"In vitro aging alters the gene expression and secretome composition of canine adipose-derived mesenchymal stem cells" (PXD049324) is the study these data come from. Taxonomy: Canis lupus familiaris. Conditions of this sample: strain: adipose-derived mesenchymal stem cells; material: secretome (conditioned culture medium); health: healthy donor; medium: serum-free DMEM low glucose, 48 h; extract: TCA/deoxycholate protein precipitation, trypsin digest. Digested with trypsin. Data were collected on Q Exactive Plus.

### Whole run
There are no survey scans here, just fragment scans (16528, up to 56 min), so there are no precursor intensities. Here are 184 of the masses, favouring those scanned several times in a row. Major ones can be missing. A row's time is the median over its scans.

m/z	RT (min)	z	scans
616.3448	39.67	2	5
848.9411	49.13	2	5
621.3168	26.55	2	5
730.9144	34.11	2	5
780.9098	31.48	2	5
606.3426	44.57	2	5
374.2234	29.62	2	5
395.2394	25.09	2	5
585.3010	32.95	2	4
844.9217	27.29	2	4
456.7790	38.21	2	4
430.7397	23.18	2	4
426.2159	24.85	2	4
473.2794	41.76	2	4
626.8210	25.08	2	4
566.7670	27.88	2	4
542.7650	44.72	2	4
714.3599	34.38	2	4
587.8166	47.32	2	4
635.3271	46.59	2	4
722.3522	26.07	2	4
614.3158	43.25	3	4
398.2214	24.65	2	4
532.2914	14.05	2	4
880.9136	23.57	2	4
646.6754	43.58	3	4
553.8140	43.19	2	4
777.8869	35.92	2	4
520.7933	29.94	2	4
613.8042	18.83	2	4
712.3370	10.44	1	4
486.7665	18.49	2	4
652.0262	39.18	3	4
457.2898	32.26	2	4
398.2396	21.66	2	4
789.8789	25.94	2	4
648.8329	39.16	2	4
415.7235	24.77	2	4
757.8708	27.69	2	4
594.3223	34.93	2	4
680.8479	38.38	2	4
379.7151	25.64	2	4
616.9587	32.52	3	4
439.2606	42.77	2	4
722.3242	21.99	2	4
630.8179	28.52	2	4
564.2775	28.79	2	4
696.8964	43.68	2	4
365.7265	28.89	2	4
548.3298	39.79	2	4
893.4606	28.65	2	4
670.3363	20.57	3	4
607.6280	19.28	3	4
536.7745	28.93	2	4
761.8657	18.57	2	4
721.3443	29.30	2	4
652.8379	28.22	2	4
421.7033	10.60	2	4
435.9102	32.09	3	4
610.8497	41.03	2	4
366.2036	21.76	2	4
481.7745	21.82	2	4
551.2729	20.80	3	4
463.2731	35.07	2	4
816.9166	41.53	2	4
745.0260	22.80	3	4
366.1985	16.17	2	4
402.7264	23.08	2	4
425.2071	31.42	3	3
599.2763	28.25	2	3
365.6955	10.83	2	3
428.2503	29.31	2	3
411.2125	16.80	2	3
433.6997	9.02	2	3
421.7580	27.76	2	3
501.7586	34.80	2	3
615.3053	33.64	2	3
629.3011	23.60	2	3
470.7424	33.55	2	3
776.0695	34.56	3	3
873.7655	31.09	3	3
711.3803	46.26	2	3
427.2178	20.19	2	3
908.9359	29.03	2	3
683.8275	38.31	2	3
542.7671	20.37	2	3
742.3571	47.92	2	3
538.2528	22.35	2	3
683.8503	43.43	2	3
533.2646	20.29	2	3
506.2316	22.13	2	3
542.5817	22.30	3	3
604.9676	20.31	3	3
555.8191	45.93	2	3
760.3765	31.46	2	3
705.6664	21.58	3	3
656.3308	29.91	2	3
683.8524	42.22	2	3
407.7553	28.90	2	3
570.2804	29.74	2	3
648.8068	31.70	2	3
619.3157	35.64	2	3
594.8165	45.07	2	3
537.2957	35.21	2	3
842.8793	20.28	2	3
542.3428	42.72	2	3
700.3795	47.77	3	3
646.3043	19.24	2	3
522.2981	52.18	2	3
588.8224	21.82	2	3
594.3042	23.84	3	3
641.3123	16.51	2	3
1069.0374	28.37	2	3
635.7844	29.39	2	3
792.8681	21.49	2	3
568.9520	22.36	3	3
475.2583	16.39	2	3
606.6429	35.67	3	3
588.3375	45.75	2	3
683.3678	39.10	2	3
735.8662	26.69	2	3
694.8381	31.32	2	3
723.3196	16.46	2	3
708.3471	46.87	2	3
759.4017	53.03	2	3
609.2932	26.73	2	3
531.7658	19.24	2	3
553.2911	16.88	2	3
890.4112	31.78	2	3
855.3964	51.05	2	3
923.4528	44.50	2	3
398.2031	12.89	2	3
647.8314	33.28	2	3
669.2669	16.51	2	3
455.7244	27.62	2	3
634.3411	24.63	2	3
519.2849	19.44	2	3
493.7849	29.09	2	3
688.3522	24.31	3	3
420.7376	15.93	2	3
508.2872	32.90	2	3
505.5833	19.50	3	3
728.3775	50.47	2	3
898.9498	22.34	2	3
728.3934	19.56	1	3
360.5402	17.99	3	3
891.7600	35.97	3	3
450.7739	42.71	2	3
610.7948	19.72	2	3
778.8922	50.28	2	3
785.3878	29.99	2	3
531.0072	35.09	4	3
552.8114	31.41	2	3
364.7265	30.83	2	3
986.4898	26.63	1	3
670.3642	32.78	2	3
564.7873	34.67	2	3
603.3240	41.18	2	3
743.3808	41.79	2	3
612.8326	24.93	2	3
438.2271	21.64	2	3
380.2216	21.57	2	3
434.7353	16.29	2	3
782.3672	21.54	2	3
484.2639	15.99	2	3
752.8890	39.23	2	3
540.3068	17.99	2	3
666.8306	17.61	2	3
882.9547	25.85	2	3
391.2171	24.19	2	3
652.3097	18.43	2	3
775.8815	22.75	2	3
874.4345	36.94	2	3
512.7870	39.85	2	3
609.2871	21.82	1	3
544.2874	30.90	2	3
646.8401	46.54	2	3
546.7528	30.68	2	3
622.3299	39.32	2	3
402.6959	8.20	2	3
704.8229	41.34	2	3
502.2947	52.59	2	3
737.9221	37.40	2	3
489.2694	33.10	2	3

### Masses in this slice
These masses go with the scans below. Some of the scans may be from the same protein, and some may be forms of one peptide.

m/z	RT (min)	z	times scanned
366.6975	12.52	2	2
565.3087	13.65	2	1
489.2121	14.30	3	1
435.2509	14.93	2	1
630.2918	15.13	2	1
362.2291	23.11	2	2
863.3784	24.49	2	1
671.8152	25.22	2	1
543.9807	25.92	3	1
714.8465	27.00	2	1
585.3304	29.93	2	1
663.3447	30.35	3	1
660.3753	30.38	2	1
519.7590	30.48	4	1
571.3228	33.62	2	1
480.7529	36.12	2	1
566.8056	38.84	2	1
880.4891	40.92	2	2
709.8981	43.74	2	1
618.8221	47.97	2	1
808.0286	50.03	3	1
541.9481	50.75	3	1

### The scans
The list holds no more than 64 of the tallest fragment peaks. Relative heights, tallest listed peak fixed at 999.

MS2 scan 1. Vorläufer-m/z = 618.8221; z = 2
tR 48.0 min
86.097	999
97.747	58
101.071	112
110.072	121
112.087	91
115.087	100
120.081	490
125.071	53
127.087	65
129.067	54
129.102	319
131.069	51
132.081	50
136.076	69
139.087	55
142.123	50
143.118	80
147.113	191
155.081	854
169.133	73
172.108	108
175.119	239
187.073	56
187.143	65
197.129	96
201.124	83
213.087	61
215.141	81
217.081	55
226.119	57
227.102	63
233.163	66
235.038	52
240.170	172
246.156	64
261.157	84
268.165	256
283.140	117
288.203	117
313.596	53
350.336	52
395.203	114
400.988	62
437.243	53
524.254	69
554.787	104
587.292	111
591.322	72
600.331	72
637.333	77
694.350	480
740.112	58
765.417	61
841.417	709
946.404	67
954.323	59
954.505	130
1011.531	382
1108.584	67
Possible identities: {"GAPGIFGLEGYR": "99%"}
From: Collagen type IV alpha 2 chain (COL4A2, A0A8I3PJI8)
Interpreted peaks:
y1: 175.12
y3: 395.20
y4: 524.25
y5: 637.33
y6: 694.35
y7: 841.42
y8: 954.51
y9: 1011.53
y10: 1108.58
y10(2+): 554.79
b2: 129.07
b3: 226.12
b4: 283.14
a2: 101.07
internal-PG-CO: 127.09
internal-PG: 155.08
internal-EG: 187.07
internal-PGI: 268.17
immonium L/I: 86.10
immonium R-NH3: 112.09
immonium F: 120.08
immonium Y: 136.08

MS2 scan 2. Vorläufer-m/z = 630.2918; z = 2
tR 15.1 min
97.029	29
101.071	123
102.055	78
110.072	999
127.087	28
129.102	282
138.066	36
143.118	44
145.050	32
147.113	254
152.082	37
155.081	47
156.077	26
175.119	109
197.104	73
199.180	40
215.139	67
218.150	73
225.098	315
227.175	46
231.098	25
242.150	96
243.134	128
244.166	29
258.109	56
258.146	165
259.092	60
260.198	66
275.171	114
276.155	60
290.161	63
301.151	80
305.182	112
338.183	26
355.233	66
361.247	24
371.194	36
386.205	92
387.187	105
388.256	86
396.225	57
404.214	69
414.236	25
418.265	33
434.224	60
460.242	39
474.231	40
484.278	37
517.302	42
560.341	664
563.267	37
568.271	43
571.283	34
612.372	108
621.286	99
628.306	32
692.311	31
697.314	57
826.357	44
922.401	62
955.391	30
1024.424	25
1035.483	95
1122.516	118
Possible identities: {"HSLTEEEESAK": "99%"}
From: Microtubule associated protein 1B (A0A8C0QL07)
Interpreted peaks:
y1: 147.11
y2: 218.15
y3: 305.18
y4: 434.22
y5: 563.27
y6: 692.31
y8: 922.40
y9: 1035.48
y10: 1122.52
b2: 225.10
b3: 338.18
b5: 568.27
b6: 697.31
b7: 826.36
b8: 955.39
y1-H2O: 129.10
b9-H2O: 1024.42
a2: 197.10
p-H2O(2+): 621.29
internal-LT: 215.14
internal-TE: 231.10
internal-EE: 259.09
immonium E: 102.06
immonium H: 110.07

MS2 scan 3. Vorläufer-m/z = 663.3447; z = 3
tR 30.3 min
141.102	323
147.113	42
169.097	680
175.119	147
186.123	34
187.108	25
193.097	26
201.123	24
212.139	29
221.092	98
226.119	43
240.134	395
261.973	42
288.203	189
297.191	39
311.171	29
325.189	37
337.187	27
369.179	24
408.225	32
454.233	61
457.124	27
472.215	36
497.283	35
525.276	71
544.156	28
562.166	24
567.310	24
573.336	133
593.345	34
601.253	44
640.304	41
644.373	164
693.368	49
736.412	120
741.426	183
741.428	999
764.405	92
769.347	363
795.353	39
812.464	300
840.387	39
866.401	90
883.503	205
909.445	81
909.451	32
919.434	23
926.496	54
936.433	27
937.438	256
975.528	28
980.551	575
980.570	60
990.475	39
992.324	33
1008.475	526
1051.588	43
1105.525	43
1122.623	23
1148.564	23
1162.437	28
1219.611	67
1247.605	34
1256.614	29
Possible identities: {"EDAREPAPAAPAAPAGVEIR": "99%"}
From: Dihydropyrimidinase like 3 (DPYSL3, A0A8I3PFJ6)
Interpreted peaks:
y1: 175.12
y2: 288.20
y5: 573.34
y6: 644.37
y7: 741.43
y8: 812.46
y9: 883.50
y10: 980.55
y11: 1051.59
y12: 1122.62
b4: 472.22
b5: 601.25
b7: 769.35
b8: 866.40
b9: 937.44
b10: 1008.48
b11: 1105.53
b13: 1247.61
b9-H2O: 919.43
a9: 909.45
a13: 1219.61
internal-PA-CO: 141.10
internal-PA: 169.10
internal-PAG: 226.12
internal-APA: 240.13
internal-APAA: 311.17
internal-PAGV: 325.19
internal-PAPA: 337.19
internal-PAPAA: 408.23
internal-PAGVE: 454.23
internal-PAGVEI: 567.31

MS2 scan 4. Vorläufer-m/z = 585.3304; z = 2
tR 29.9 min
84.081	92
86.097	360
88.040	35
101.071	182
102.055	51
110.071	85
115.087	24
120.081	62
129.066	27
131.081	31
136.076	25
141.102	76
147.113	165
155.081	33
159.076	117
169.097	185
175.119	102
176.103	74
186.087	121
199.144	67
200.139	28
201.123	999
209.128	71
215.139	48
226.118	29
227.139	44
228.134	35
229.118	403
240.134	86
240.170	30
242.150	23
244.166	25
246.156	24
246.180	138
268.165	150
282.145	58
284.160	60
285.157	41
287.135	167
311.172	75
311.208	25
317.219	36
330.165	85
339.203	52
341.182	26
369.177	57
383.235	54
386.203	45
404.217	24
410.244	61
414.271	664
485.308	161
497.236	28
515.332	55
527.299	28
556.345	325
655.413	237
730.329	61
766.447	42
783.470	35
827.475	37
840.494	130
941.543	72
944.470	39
Possible identities: {"DLTGQVAAPAVK": "99%"}
From: Microtubule associated protein 1B (A0A8C0QL07)
Interpreted peaks:
y1: 147.11
y2: 246.18
y3: 317.22
y4: 414.27
y5: 485.31
y6: 556.35
y7: 655.41
y8: 783.47
y9: 840.49
y10: 941.54
b2: 229.12
b3: 330.17
y8-NH3: 766.45
b4-H2O: 369.18
b5-H2O: 497.24
a1: 88.04
a2: 201.12
internal-TG-CO: 131.08
internal-AP-CO: 141.10
internal-TG: 159.08
internal-AP: 169.10
internal-GQ: 186.09
internal-QV-CO: 200.14
internal-LT: 215.14
internal-QV: 228.13
internal-AAP: 240.13
internal-VAA: 242.15
internal-PAV: 268.17
internal-GQV: 285.16
internal-TGQ: 287.14
internal-AAPA: 311.17
internal-VAAP: 339.20
internal-TGQV: 386.20
immonium K-NH3: 84.08
immonium L/I: 86.10
immonium Q: 101.07

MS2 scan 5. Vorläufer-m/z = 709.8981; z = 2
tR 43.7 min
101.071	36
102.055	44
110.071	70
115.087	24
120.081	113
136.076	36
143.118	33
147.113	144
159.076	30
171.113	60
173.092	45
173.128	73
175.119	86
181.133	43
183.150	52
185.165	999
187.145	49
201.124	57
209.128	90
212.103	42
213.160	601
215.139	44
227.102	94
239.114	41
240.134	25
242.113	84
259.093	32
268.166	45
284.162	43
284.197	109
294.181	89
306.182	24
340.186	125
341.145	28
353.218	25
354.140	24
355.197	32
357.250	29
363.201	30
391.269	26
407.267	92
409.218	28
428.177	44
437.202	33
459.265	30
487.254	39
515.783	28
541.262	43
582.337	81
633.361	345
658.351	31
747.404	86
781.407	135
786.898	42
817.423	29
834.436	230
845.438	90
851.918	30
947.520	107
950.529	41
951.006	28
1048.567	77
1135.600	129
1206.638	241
Possible identities: {"IVASTLSNPELFK": "99%"}
From: Aspartate aminotransferase (A0A8C0RP01)
Interpreted peaks:
y1: 147.11
y2: 294.18
y3: 407.27
y5: 633.36
y6: 747.40
y7: 834.44
y8: 947.52
y9: 1048.57
y10: 1135.60
y11: 1206.64
b2: 213.16
b3: 284.20
y9-H2O(2+): 515.78
b4-H2O: 353.22
a2: 185.17
internal-VA-CO: 143.12
internal-AS: 159.08
internal-VA: 171.11
internal-LS-CO: 173.13
internal-TL-CO: 187.15
internal-LS: 201.12
internal-NP: 212.10
internal-TL: 215.14
internal-PE: 227.10
internal-PEL: 340.19
internal-NPE: 341.15
internal-SNPE: 428.18
internal-PELF: 487.25
immonium E: 102.06
immonium F: 120.08

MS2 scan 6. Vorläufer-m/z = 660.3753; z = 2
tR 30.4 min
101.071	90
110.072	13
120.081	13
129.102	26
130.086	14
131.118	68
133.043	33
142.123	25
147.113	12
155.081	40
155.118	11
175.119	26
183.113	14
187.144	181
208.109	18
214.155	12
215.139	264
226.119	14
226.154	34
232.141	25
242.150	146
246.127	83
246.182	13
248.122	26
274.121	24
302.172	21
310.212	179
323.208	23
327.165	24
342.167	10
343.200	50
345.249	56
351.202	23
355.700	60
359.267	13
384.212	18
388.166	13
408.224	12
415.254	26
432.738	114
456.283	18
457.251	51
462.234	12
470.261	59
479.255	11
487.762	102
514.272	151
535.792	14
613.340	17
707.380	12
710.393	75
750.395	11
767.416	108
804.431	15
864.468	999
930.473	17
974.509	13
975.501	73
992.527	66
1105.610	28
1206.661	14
Possible identities: {"ITIQPGPVGPQGR": "99%"}
From: Collagen type IV alpha 2 chain (COL4A2, A0A8I3PJI8)
Interpreted peaks:
y1: 175.12
y2: 232.14
y4: 457.25
y5: 514.27
y6: 613.34
y7: 710.39
y7(2+): 355.70
y8: 767.42
y8(2+): 384.21
y9: 864.47
y9(2+): 432.74
y10: 992.53
y11: 1105.61
y12: 1206.66
b2: 215.14
b4: 456.28
y8-NH3: 750.40
y10-NH3: 975.50
b3-H2O: 310.21
a2: 187.14
internal-PG: 155.08
internal-IQ-CO: 214.16
internal-QP: 226.12
internal-IQ: 242.15
internal-TIQ: 343.20
internal-PGPV: 351.20
internal-PGPVG: 408.22
immonium Q: 101.07

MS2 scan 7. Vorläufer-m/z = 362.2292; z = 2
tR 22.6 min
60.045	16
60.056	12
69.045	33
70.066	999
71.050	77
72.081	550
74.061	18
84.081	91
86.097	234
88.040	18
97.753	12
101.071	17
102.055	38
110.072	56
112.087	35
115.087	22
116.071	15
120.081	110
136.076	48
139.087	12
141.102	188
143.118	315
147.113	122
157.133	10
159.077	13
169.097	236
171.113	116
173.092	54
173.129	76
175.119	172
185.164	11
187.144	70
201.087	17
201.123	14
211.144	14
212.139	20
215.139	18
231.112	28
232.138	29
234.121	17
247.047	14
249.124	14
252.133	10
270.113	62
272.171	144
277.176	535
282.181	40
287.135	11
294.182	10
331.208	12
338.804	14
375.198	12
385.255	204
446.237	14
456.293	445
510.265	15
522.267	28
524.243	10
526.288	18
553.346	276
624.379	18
Possible identities: {"VAPALPR": "99%"}
From: Latent-transforming growth factor beta-binding protein 2 (A0A8C0P704)
Interpreted peaks:
y1: 175.12
y2: 272.17
y3: 385.26
y4: 456.29
y5: 553.35
y5(2+): 277.18
y6: 624.38
b2: 171.11
a2: 143.12
internal-AP-CO: 141.10
internal-AP: 169.10
internal-LP: 211.14
internal-PAL: 282.18
immonium P: 70.07
immonium V: 72.08
immonium L/I: 86.10
immonium R-NH3: 112.09

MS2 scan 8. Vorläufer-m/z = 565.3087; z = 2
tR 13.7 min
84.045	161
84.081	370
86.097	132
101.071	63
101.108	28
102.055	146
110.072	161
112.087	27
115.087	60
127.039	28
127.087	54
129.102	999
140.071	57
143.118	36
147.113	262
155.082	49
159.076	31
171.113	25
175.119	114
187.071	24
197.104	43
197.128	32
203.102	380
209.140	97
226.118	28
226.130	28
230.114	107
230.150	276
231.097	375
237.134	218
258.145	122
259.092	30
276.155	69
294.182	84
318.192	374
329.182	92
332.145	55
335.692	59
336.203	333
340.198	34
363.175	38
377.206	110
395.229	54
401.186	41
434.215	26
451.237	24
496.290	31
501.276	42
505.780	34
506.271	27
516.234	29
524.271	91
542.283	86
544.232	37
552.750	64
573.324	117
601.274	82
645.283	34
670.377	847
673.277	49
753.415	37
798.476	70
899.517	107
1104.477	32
Possible identities: {"TETKPPVTEK": "99%"}
From: Microtubule associated protein 1B (A0A8C0QL07)
Interpreted peaks:
y1: 147.11
y2: 276.16
y3: 377.21
y5: 573.32
y6: 670.38
y6(2+): 335.69
y7: 798.48
y8: 899.52
b2: 231.10
b3: 332.15
b7: 753.42
y1-H2O: 129.10
y2-H2O: 258.15
y9-H2O(2+): 505.78
y9-NH3(2+): 506.27
a2: 203.10
internal-PPV: 294.18
internal-PPVT: 395.23
internal-PPVTE: 524.27
immonium E-H2O: 84.05
immonium K-NH3: 84.08
immonium K: 101.11
immonium E: 102.06

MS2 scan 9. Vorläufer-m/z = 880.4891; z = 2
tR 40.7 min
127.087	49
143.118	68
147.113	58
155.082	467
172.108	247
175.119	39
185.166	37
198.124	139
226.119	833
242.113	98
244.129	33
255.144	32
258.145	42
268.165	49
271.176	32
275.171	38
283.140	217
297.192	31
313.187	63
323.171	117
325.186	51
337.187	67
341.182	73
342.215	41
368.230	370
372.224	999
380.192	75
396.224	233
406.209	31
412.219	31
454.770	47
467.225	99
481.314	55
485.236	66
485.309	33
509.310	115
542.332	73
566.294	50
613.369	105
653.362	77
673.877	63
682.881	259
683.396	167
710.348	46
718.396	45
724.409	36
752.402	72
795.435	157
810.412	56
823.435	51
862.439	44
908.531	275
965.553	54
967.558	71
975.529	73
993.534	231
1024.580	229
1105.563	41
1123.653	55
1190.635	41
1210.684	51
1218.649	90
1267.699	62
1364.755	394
Possible identities: {"GLPGAPGSVGSPGIAGIPQK": "99%"}
From: Collagen type IV alpha 2 chain (COL4A2, A0A8I3PJI8)
Interpreted peaks:
y1: 147.11
y2: 275.17
y3: 372.22
y4: 485.31
y5: 542.33
y6: 613.37
y10: 967.56
y11: 1024.58
y12: 1123.65
y13: 1210.68
y14: 1267.70
y15: 1364.76
y15(2+): 682.88
y16(2+): 718.40
y18(2+): 795.44
b3: 268.17
b4: 325.19
b5: 396.22
b15: 1218.65
y2-NH3: 258.15
y15-H2O(2+): 673.88
b11-H2O: 862.44
a2: 143.12
a4: 297.19
a5: 368.23
internal-PG-CO: 127.09
internal-PG: 155.08
internal-PQ-CO: 198.12
internal-PQ: 226.12
internal-PGS: 242.11
internal-GSV: 244.13
internal-GAPG: 283.14
internal-PGAP: 323.17
internal-PGSV: 341.18
internal-PGAPG: 380.19
internal-PGAPGS: 467.23
internal-PGSVGS: 485.24
internal-PGIAGI: 509.31

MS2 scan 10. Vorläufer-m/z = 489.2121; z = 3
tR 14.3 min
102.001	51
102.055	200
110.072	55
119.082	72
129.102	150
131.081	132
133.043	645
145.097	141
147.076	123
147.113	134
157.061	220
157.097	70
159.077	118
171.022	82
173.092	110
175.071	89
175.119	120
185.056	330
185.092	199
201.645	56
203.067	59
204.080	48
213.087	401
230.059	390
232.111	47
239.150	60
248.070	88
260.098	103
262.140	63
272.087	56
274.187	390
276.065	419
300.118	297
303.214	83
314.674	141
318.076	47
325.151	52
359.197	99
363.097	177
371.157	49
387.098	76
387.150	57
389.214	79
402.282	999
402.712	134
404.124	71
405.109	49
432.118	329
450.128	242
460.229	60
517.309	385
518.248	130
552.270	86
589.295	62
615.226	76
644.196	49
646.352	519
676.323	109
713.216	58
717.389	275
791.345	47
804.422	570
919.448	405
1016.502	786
Possible identities: {"C[Carbamidomethyl]DSSPDSAEDVRK": "99%"}
From: Alpha-2-HS-glycoprotein (AHSG, P12763, Bos taurus), a common contaminant
Interpreted peaks:
y1: 147.11
y2: 303.21
y3: 402.28
y3(2+): 201.65
y4: 517.31
y5: 646.35
y6: 717.39
y6(2+): 359.20
y7: 804.42
y7(2+): 402.71
y8: 919.45
y8(2+): 460.23
y9: 1016.50
y10(2+): 552.27
b2: 276.07
b3: 363.10
b4: 450.13
y1-H2O: 129.10
y5-H2O(2+): 314.67
b4-H2O: 432.12
b6-H2O: 644.20
a1: 133.04
a2: 248.07
internal-SA-CO: 131.08
internal-SS-CO: 147.08
internal-SS-H2O: 157.06
internal-SP-CO: 157.10
internal-SA: 159.08
internal-SS: 175.07
internal-DS-H2O: 185.06
internal-SP: 185.09
internal-DS: 203.07
internal-PD: 213.09
internal-SPD: 300.12
internal-PDSA: 371.16
internal-DSSP: 387.15
internal-PDSAED: 615.23
immonium E: 102.06

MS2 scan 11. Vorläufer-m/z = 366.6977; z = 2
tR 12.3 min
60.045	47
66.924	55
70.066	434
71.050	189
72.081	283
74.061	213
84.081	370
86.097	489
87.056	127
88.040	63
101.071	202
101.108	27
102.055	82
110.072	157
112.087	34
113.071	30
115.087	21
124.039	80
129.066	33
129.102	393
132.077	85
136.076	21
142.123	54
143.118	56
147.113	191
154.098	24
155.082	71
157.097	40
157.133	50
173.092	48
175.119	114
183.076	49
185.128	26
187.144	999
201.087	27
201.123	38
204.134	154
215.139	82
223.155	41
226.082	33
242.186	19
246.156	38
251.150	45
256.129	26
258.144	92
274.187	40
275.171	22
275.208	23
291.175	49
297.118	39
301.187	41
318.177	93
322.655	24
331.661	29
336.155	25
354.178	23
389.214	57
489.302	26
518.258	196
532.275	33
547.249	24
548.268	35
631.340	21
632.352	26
Possible identities: {"TIEANGK": "99%"}
From: Dihydropyrimidinase like 3 (DPYSL3, A0A8I3PFJ6)
Interpreted peaks:
y1: 147.11
y2: 204.13
y3: 318.18
y4: 389.21
y5: 518.26
y6: 631.34
b2: 215.14
y1-H2O: 129.10
a1: 74.06
a2: 187.14
immonium K-NH3: 84.08
immonium L/I: 86.10
immonium N: 87.06
immonium K: 101.11
immonium E: 102.06

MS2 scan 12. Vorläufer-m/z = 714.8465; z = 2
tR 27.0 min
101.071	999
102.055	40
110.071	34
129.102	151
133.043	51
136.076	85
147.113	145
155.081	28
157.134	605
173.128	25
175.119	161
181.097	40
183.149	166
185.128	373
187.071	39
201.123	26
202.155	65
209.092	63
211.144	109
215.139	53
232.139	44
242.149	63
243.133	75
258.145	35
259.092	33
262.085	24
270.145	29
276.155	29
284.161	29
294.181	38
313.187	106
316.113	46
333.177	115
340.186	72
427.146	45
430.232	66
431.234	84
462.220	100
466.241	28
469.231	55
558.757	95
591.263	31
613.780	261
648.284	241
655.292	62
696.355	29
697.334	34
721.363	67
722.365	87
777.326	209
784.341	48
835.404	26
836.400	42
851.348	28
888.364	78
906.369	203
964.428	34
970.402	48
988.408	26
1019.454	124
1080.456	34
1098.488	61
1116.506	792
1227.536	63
Possible identities: {"ALQPLEEGEEGEK": "99%"}
From: Major vault protein (MVP, A0A8C0SNT7)
Interpreted peaks:
y1: 147.11
y2: 276.16
y3: 333.18
y4: 462.22
y5: 591.26
y6: 648.28
y7: 777.33
y8: 906.37
y9: 1019.45
y10: 1116.51
y10(2+): 558.76
b2: 185.13
b3: 313.19
y1-H2O: 129.10
y2-H2O: 258.15
y8-H2O: 888.36
y10-H2O: 1098.49
y11-NH3: 1227.54
y11-H2O(2+): 613.78
a2: 157.13
internal-PL-CO: 183.15
internal-EG: 187.07
internal-PL: 211.14
internal-LE-CO: 215.14
internal-LQ: 242.15
internal-LE: 243.13
internal-EE: 259.09
internal-EEG: 316.11
internal-PLE: 340.19
internal-PLEE: 469.23
internal-PLEEGE: 655.29
immonium Q: 101.07
immonium E: 102.06

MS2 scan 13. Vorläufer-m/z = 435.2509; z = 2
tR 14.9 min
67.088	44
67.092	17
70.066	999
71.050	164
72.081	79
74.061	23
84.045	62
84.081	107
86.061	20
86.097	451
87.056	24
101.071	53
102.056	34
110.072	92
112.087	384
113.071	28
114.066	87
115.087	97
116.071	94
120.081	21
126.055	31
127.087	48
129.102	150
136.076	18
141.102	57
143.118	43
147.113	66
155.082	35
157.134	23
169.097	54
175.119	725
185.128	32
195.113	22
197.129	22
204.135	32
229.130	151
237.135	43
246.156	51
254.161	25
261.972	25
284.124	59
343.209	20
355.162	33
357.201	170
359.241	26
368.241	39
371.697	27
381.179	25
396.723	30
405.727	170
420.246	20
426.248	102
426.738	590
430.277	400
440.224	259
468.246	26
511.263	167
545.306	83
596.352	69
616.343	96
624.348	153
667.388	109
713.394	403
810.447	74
Possible identities: {"RPADALAR": "99%"}
From: Latent-transforming growth factor beta-binding protein 2 (A0A8C0P704)
Interpreted peaks:
y1: 175.12
y2: 246.16
y3: 359.24
y4: 430.28
y5: 545.31
y6: 616.34
y7: 713.39
y7(2+): 357.20
b2: 254.16
b4: 440.22
b5: 511.26
b6: 624.35
y2-NH3: 229.13
b2-NH3: 237.14
a6: 596.35
p-H2O(2+): 426.25
p-NH3(2+): 426.74
internal-PA-CO: 141.10
internal-AL-CO: 157.13
internal-PA: 169.10
internal-AL: 185.13
internal-PAD: 284.12
internal-PADA: 355.16
internal-PADAL: 468.25
immonium P: 70.07
immonium L/I: 86.10
immonium R-NH3: 112.09

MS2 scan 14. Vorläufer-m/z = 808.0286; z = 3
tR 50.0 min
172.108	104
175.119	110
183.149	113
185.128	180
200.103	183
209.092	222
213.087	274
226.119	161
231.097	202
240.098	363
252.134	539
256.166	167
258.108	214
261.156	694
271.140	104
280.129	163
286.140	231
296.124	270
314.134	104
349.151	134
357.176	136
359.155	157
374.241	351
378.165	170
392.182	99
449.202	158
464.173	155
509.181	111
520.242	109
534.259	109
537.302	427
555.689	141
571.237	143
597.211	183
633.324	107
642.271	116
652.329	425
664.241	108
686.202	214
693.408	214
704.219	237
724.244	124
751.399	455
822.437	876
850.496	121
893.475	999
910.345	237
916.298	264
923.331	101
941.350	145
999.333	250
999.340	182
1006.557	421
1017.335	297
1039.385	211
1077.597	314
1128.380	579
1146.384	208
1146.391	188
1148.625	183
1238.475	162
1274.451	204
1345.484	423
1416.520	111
Possible identities: {"EP[Oxidation]AC[Carbamidomethyl]DDPDTEQAALAAVDYINK": "65%", "another sequence or form": "35%"}
From: Alpha-2-HS-glycoprotein (AHSG, P12763, Bos taurus), a common contaminant, if the peptide is right
Interpreted peaks:
y2: 261.16
y3: 374.24
y4: 537.30
y5: 652.33
y6: 751.40
y7: 822.44
y8: 893.48
y9: 1006.56
y10: 1077.60
y11: 1148.63
b3: 314.13
b6: 704.22
b8: 916.30
b9: 1017.34
b10: 1146.39
b11: 1274.45
b12: 1345.48
b13: 1416.52
b3-H2O: 296.12
b6-H2O: 686.20
b9-H2O: 999.33
b10-H2O: 1128.38
a3: 286.14
internal-QA-CO: 172.11
internal-AL: 185.13
internal-QA: 200.10
internal-DP: 213.09
internal-TE: 231.10
internal-EQ-H2O: 240.10
internal-AAL: 256.17
internal-EQ: 258.11
internal-QAA: 271.14
internal-AAVD: 357.18
internal-TEQ: 359.16
internal-VDY: 378.17
internal-DYI: 392.18
internal-AVDY: 449.20
internal-PDTEQ: 571.24
internal-PDTEQA: 642.27

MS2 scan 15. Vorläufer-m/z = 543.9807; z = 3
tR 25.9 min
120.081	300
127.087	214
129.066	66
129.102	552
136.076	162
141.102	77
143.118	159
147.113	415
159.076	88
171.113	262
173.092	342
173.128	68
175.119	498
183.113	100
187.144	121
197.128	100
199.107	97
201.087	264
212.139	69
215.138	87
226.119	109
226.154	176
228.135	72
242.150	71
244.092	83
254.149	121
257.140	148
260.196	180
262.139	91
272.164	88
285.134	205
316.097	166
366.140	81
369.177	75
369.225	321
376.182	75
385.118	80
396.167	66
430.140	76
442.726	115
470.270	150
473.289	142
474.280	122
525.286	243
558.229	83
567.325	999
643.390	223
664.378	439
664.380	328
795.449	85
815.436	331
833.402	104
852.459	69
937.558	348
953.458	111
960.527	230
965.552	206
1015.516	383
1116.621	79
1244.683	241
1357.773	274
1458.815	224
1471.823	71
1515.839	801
Possible identities: {"LGTLQRPGAAPPTPPR picked at isotope +1": "99%"}
From: Latent-transforming growth factor beta-binding protein 2 (A0A8C0P704)
Interpreted peaks:
y1: 175.12
y3: 369.23
y4: 470.27
y5: 567.33
y6: 664.38
y10: 960.53
y11: 1116.62
y12: 1244.68
y14: 1458.82
y15: 1515.84
b2: 171.11
b10: 965.55
b3-H2O: 254.15
b10-H2O(2+): 474.28
a2: 143.12
a10: 937.56
internal-GA: 129.07
internal-GT: 159.08
internal-TL-CO: 187.14
internal-TL-H2O: 197.13
internal-PT: 199.11
internal-TL: 215.14
internal-PGA: 226.12
internal-LQ: 242.15

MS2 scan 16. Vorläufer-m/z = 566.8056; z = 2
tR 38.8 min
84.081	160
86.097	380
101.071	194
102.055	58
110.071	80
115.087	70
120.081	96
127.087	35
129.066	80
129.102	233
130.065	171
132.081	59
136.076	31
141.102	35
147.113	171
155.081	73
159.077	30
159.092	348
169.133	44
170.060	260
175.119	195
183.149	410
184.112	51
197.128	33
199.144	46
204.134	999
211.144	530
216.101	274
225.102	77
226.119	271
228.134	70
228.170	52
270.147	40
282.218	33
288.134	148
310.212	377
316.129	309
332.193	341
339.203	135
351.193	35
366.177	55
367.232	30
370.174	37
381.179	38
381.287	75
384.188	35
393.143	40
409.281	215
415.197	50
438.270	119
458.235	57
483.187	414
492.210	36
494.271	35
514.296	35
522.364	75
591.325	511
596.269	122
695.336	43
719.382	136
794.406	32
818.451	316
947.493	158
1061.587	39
Possible identities: {"GAPLVVIC[Trioxidation]QGK": "90%"}
From: Dihydropyrimidinase like 3 (DPYSL3, A0A8I3PFJ6)
Interpreted peaks:
y1: 147.11
y2: 204.13
y3: 332.19
y4: 483.19
y5: 596.27
y6: 695.34
y7: 794.41
b2: 129.07
b3: 226.12
b4: 339.20
b5: 438.27
y1-H2O: 129.10
a2: 101.07
internal-PLV: 310.21
internal-IC[Trioxidation]Q: 393.14
internal-PLVV: 409.28
internal-VIC[Trioxidation]Q: 492.21
internal-PLVVI: 522.36
immonium K-NH3: 84.08
immonium L/I: 86.10

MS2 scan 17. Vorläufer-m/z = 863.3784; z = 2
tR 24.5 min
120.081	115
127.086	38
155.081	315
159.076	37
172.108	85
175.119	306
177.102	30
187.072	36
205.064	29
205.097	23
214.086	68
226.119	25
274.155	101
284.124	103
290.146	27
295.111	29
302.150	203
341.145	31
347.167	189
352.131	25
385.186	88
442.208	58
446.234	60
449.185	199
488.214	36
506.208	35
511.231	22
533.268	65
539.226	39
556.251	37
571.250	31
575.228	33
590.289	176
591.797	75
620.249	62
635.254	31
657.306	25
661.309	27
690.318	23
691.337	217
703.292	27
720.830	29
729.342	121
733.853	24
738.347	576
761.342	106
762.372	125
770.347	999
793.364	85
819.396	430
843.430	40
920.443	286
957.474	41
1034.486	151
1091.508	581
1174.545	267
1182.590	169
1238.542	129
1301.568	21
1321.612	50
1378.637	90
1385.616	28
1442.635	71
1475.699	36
Possible identities: {"GEPGFM[Oxidation]GNTGATGSVGDR": "99%"}
From: Collagen type IV alpha 2 chain (COL4A2, A0A8I3PJI8)
Interpreted peaks:
y1: 175.12
y2: 290.15
y3: 347.17
y4: 446.23
y5: 533.27
y6: 590.29
y7: 691.34
y8: 762.37
y9: 819.40
y10: 920.44
y11: 1034.49
y12: 1091.51
y13: 1238.54
y14: 1385.62
y15: 1442.64
y16(2+): 770.35
b2: 187.07
b3: 284.12
b4: 341.15
b5: 488.21
b6: 635.25
y13-CH4SO: 1174.55
y14-CH4SO: 1321.61
y15-CH4SO: 1378.64
y16-CH4SO(2+): 738.35
y16-H2O(2+): 761.34
b6-CH4SO: 571.25
a2: 159.08
internal-PG-CO: 127.09
internal-PG: 155.08
internal-GF-CO: 177.10
internal-M[Oxidation]G: 205.06
internal-GF: 205.10
internal-FM[Oxidation]: 295.11
internal-PGF: 302.15
internal-GFM[Oxidation]: 352.13
internal-PGFM[Oxidation]: 449.19
internal-PGFM[Oxidation]G: 506.21
internal-PGFM[Oxidation]GN: 620.25
immonium F: 120.08

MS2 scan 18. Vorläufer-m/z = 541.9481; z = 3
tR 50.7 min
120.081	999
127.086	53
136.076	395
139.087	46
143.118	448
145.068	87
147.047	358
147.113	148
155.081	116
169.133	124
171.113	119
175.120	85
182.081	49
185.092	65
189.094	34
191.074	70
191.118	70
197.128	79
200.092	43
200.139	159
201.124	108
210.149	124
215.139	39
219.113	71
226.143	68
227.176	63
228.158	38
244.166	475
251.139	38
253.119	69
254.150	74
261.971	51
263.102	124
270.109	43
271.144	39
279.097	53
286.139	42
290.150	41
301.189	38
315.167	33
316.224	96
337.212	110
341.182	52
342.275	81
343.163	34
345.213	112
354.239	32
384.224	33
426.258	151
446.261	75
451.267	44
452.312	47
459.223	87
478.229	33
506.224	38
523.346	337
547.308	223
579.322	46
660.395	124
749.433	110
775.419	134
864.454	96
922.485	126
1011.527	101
Possible identities: {"GLYDGPVFDLTTTPK": "99%"}
From: Dihydropyrimidinase like 3 (DPYSL3, A0A8I3PFJ6)
Interpreted peaks:
y1: 147.11
y2: 244.17
y3: 345.21
y4: 446.26
y5: 547.31
y6: 660.40
y7: 775.42
y8: 922.49
b2: 171.11
b5: 506.22
a2: 143.12
a5: 478.23
internal-GP-CO: 127.09
internal-GP: 155.08
internal-PV-CO: 169.13
internal-PV: 197.13
internal-LT: 215.14
internal-GPV: 254.15
internal-FD: 263.10
internal-DGP: 270.11
internal-YD: 279.10
internal-PVFD: 459.22
immonium F: 120.08
immonium Y: 136.08

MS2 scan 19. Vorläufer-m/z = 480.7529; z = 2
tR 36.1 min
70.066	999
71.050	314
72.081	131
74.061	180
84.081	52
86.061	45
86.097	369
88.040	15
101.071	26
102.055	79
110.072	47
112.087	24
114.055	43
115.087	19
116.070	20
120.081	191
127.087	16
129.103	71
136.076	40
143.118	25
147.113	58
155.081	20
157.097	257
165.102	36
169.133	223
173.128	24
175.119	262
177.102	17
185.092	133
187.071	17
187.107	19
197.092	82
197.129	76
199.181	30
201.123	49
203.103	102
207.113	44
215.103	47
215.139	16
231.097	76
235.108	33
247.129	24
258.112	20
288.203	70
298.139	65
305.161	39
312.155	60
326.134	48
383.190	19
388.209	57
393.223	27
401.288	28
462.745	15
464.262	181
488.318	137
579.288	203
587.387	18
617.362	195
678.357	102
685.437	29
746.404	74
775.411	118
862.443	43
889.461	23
Possible identities: {"[Acetyl]-ATEESIIR": "99%"}
From: Major vault protein (MVP, A0A8C0SNT7)
Interpreted peaks:
y1: 175.12
y2: 288.20
y3: 401.29
y4: 488.32
y5: 617.36
y6: 746.40
b1: 114.06
b2: 215.10
b2-H2O: 197.09
b3-H2O: 326.13
a1: 86.06
a2: 187.11
immonium T: 74.06
immonium L/I: 86.10
immonium E: 102.06
immonium R-NH3: 112.09

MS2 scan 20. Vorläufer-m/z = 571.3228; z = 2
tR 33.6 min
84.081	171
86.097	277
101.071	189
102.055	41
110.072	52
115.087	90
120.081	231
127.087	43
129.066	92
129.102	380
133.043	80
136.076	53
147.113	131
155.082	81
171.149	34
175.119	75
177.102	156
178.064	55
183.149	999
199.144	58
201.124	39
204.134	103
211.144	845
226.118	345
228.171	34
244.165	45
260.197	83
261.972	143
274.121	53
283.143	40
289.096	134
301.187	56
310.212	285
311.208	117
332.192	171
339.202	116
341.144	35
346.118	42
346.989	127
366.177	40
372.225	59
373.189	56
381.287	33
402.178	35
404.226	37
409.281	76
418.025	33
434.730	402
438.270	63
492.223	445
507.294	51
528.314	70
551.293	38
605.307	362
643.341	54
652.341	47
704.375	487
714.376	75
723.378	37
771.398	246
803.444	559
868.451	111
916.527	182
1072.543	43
Compared with scan 16, the neutral mass is about 9.03 Da heavier. Shared peaks include that scan's b2, b3, b4, b5, y1, y2 and y3. Shifted by that mass: that scan's y4 to 492.22, y5 to 605.31, y6 to 704.38, y7 to 803.44.
Possible identities: {"GAPLVVIC[Carbamidomethyl]QGK": "99%"}
From: Dihydropyrimidinase like 3 (DPYSL3, A0A8I3PFJ6)
Interpreted peaks:
y1: 147.11
y2: 204.13
y3: 332.19
y4: 492.22
y5: 605.31
y6: 704.38
y7: 803.44
y8: 916.53
y9(2+): 507.29
b2: 129.07
b3: 226.12
b4: 339.20
b5: 438.27
y1-H2O: 129.10
a2: 101.07
a4: 311.21
internal-PLV: 310.21
internal-C[Carbamidomethyl]QG: 346.12
internal-VIC[Carbamidomethyl]: 373.19
internal-IC[Carbamidomethyl]Q: 402.18
internal-PLVV: 409.28
immonium K-NH3: 84.08
immonium L/I: 86.10
immonium C(cam): 133.04

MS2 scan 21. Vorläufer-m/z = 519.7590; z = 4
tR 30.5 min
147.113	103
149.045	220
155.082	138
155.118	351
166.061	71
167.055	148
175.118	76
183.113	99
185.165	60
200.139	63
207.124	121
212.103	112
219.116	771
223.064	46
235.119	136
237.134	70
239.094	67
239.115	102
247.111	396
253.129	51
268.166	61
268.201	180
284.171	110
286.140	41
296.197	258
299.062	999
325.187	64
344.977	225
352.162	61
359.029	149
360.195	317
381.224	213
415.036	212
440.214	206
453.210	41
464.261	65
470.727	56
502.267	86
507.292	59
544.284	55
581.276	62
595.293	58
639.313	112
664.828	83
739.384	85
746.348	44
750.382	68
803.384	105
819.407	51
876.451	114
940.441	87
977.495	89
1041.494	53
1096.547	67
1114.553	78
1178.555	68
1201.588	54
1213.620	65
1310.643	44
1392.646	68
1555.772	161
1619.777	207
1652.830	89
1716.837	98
Possible identities: {"M[Oxidation]VIPGGIDVHTHFQM[Oxidation]PHK": "99%"}
From: Dihydropyrimidinase like 3 (DPYSL3, A0A8I3PFJ6)
Interpreted peaks:
y1: 147.11
y2: 284.17
y3: 381.22
y6: 803.38
y7: 940.44
y7(2+): 470.73
y8: 1041.49
y9: 1178.56
y10(2+): 639.31
y11: 1392.65
y14: 1619.78
y15: 1716.84
b2: 247.11
b3: 360.20
y4-CH4SO: 464.26
y6-CH4SO: 739.38
y7-CH4SO: 876.45
y8-CH4SO: 977.50
y9-CH4SO: 1114.55
y10-CH4SO: 1213.62
y14-CH4SO: 1555.77
y15-CH4SO: 1652.83
b2-CH4SO: 183.11
b3-CH4SO: 296.20
b6-CH4SO: 507.29
a2: 219.12
internal-PGG: 212.10
internal-IPG: 268.17
internal-GID: 286.14
internal-IPGG: 325.19
internal-DVH: 352.16
internal-PGGID: 440.21
internal-DVHT: 453.21

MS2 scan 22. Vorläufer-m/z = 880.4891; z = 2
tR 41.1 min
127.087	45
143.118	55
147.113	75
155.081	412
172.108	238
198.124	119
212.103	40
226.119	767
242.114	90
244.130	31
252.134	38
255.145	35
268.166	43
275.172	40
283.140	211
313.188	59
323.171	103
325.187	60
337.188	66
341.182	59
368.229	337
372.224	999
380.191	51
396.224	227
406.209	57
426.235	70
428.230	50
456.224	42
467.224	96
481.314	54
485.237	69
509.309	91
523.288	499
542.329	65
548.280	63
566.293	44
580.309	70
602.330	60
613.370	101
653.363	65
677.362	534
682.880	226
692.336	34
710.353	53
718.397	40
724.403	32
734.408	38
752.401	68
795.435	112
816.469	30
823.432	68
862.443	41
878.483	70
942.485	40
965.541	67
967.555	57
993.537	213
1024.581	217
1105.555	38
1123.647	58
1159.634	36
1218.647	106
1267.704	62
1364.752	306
The same precursor as scan 9 and at about the same time. Recurring here: that scan's y10, y11, y12, y14, y15, y15(2+), y16(2+) and y18(2+).
Possible identities: {"GLPGAPGSVGSPGIAGIPQK": "99%"}
From: Collagen type IV alpha 2 chain (COL4A2, A0A8I3PJI8)
Interpreted peaks:
y1: 147.11
y2: 275.17
y3: 372.22
y5: 542.33
y6: 613.37
y10: 967.56
y11: 1024.58
y12: 1123.65
y14: 1267.70
y15: 1364.75
y15(2+): 682.88
y16(2+): 718.40
y18(2+): 795.44
b3: 268.17
b4: 325.19
b5: 396.22
b15: 1218.65
b11-H2O: 862.44
a2: 143.12
a5: 368.23
internal-PGA: 226.12
internal-PGS: 242.11
internal-GSV: 244.13
internal-GAPG: 283.14
internal-PGAP: 323.17
internal-PGSV: 341.18
internal-PGAPG: 380.19
internal-PGAPGS: 467.22
internal-PGSVGS: 485.24
internal-PGIAGI: 509.31

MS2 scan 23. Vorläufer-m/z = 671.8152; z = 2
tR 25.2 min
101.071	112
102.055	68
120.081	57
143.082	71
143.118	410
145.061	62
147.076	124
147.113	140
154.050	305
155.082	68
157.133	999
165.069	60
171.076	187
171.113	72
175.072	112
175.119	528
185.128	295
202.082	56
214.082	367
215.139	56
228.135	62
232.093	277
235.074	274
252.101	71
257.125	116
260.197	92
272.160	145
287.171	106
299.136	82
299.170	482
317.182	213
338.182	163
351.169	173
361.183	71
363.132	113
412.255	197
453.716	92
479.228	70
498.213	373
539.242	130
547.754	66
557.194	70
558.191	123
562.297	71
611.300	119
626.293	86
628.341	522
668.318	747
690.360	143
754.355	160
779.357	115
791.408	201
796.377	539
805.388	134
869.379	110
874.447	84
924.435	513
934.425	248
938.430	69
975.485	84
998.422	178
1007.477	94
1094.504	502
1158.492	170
Possible identities: {"AISM[Oxidation]QQGLC[Carbamidomethyl]YR": "99%"}
From: Latent-transforming growth factor beta-binding protein 2 (A0A8C0P704)
Interpreted peaks:
y1: 175.12
y2: 338.18
y3: 498.21
y4: 611.30
y5: 668.32
y6: 796.38
y7: 924.44
y9: 1158.49
b2: 185.13
b3: 272.16
y6-NH3: 779.36
y8-CH4SO: 1007.48
y9-CH4SO: 1094.50
a2: 157.13
internal-QGL: 299.17
internal-SM[Oxidation]Q: 363.13
immonium Q: 101.07

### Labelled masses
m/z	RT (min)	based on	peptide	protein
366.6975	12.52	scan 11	TIEANGK	DPYSL3
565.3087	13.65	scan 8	TETKPPVTEK	Microtubule associated protein 1B (A0A8C0QL07)
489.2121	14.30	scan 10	C[Carbamidomethyl]DSSPDSAEDVRK	AHSG of Bos taurus, a contaminant
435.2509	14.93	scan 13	RPADALAR	Latent-transforming growth factor beta-binding protein 2 (A0A8C0P704)
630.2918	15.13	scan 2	HSLTEEEESAK	Microtubule associated protein 1B (A0A8C0QL07)
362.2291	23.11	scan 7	VAPALPR	Latent-transforming growth factor beta-binding protein 2 (A0A8C0P704)
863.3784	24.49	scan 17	GEPGFM[Oxidation]GNTGATGSVGDR	COL4A2
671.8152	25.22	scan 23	AISM[Oxidation]QQGLC[Carbamidomethyl]YR	Latent-transforming growth factor beta-binding protein 2 (A0A8C0P704)
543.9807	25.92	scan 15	LGTLQRPGAAPPTPPR picked at isotope +1	Latent-transforming growth factor beta-binding protein 2 (A0A8C0P704)
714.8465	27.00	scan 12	ALQPLEEGEEGEK	MVP
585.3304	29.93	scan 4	DLTGQVAAPAVK	Microtubule associated protein 1B (A0A8C0QL07)
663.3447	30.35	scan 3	EDAREPAPAAPAAPAGVEIR	DPYSL3
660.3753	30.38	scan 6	ITIQPGPVGPQGR	COL4A2
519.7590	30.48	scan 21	M[Oxidation]VIPGGIDVHTHFQM[Oxidation]PHK	DPYSL3
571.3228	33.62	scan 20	GAPLVVIC[Carbamidomethyl]QGK	DPYSL3
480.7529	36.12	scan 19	[Acetyl]-ATEESIIR	MVP
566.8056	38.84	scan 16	GAPLVVIC[Trioxidation]QGK	DPYSL3
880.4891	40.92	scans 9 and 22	GLPGAPGSVGSPGIAGIPQK	COL4A2
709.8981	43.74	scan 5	IVASTLSNPELFK	Aspartate aminotransferase (A0A8C0RP01)
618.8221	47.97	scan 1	GAPGIFGLEGYR	COL4A2
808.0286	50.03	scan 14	EP[Oxidation]AC[Carbamidomethyl]DDPDTEQAALAAVDYINK (uncertain)	AHSG of Bos taurus, a contaminant, if the peptide is right
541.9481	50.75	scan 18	GLYDGPVFDLTTTPK	DPYSL3

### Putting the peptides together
- Scans 1, 6, 9, 17 and 22: 4 peptides of Collagen type IV alpha 2 chain (COL4A2, A0A8I3PJI8). These scans cover residues 1640-1651, 1706-1723 and 1733-1765 of its 2068 residues.
- Scans 2, 4 and 8: 3 peptides of Microtubule associated protein 1B (A0A8C0QL07). These scans cover residues 626-637, 702-711 and 1076-1086 of its 2576 residues.
- Scans 3, 11, 16, 18, 20 and 21: 5 peptides of Dihydropyrimidinase like 3 (DPYSL3, A0A8I3PFJ6). These scans cover residues 103-122, 182-206, 566-576 and 622-636 of its 695 residues.
- Scans 7, 13, 15 and 23: 4 peptides of Latent-transforming growth factor beta-binding protein 2 (A0A8C0P704). These scans cover residues 97-104, 138-160 and 653-663 of its 1830 residues.
- Scans 12 and 19: 2 peptides of Major vault protein (MVP, A0A8C0SNT7). These scans cover residues 2-9 and 336-348 of its 890 residues.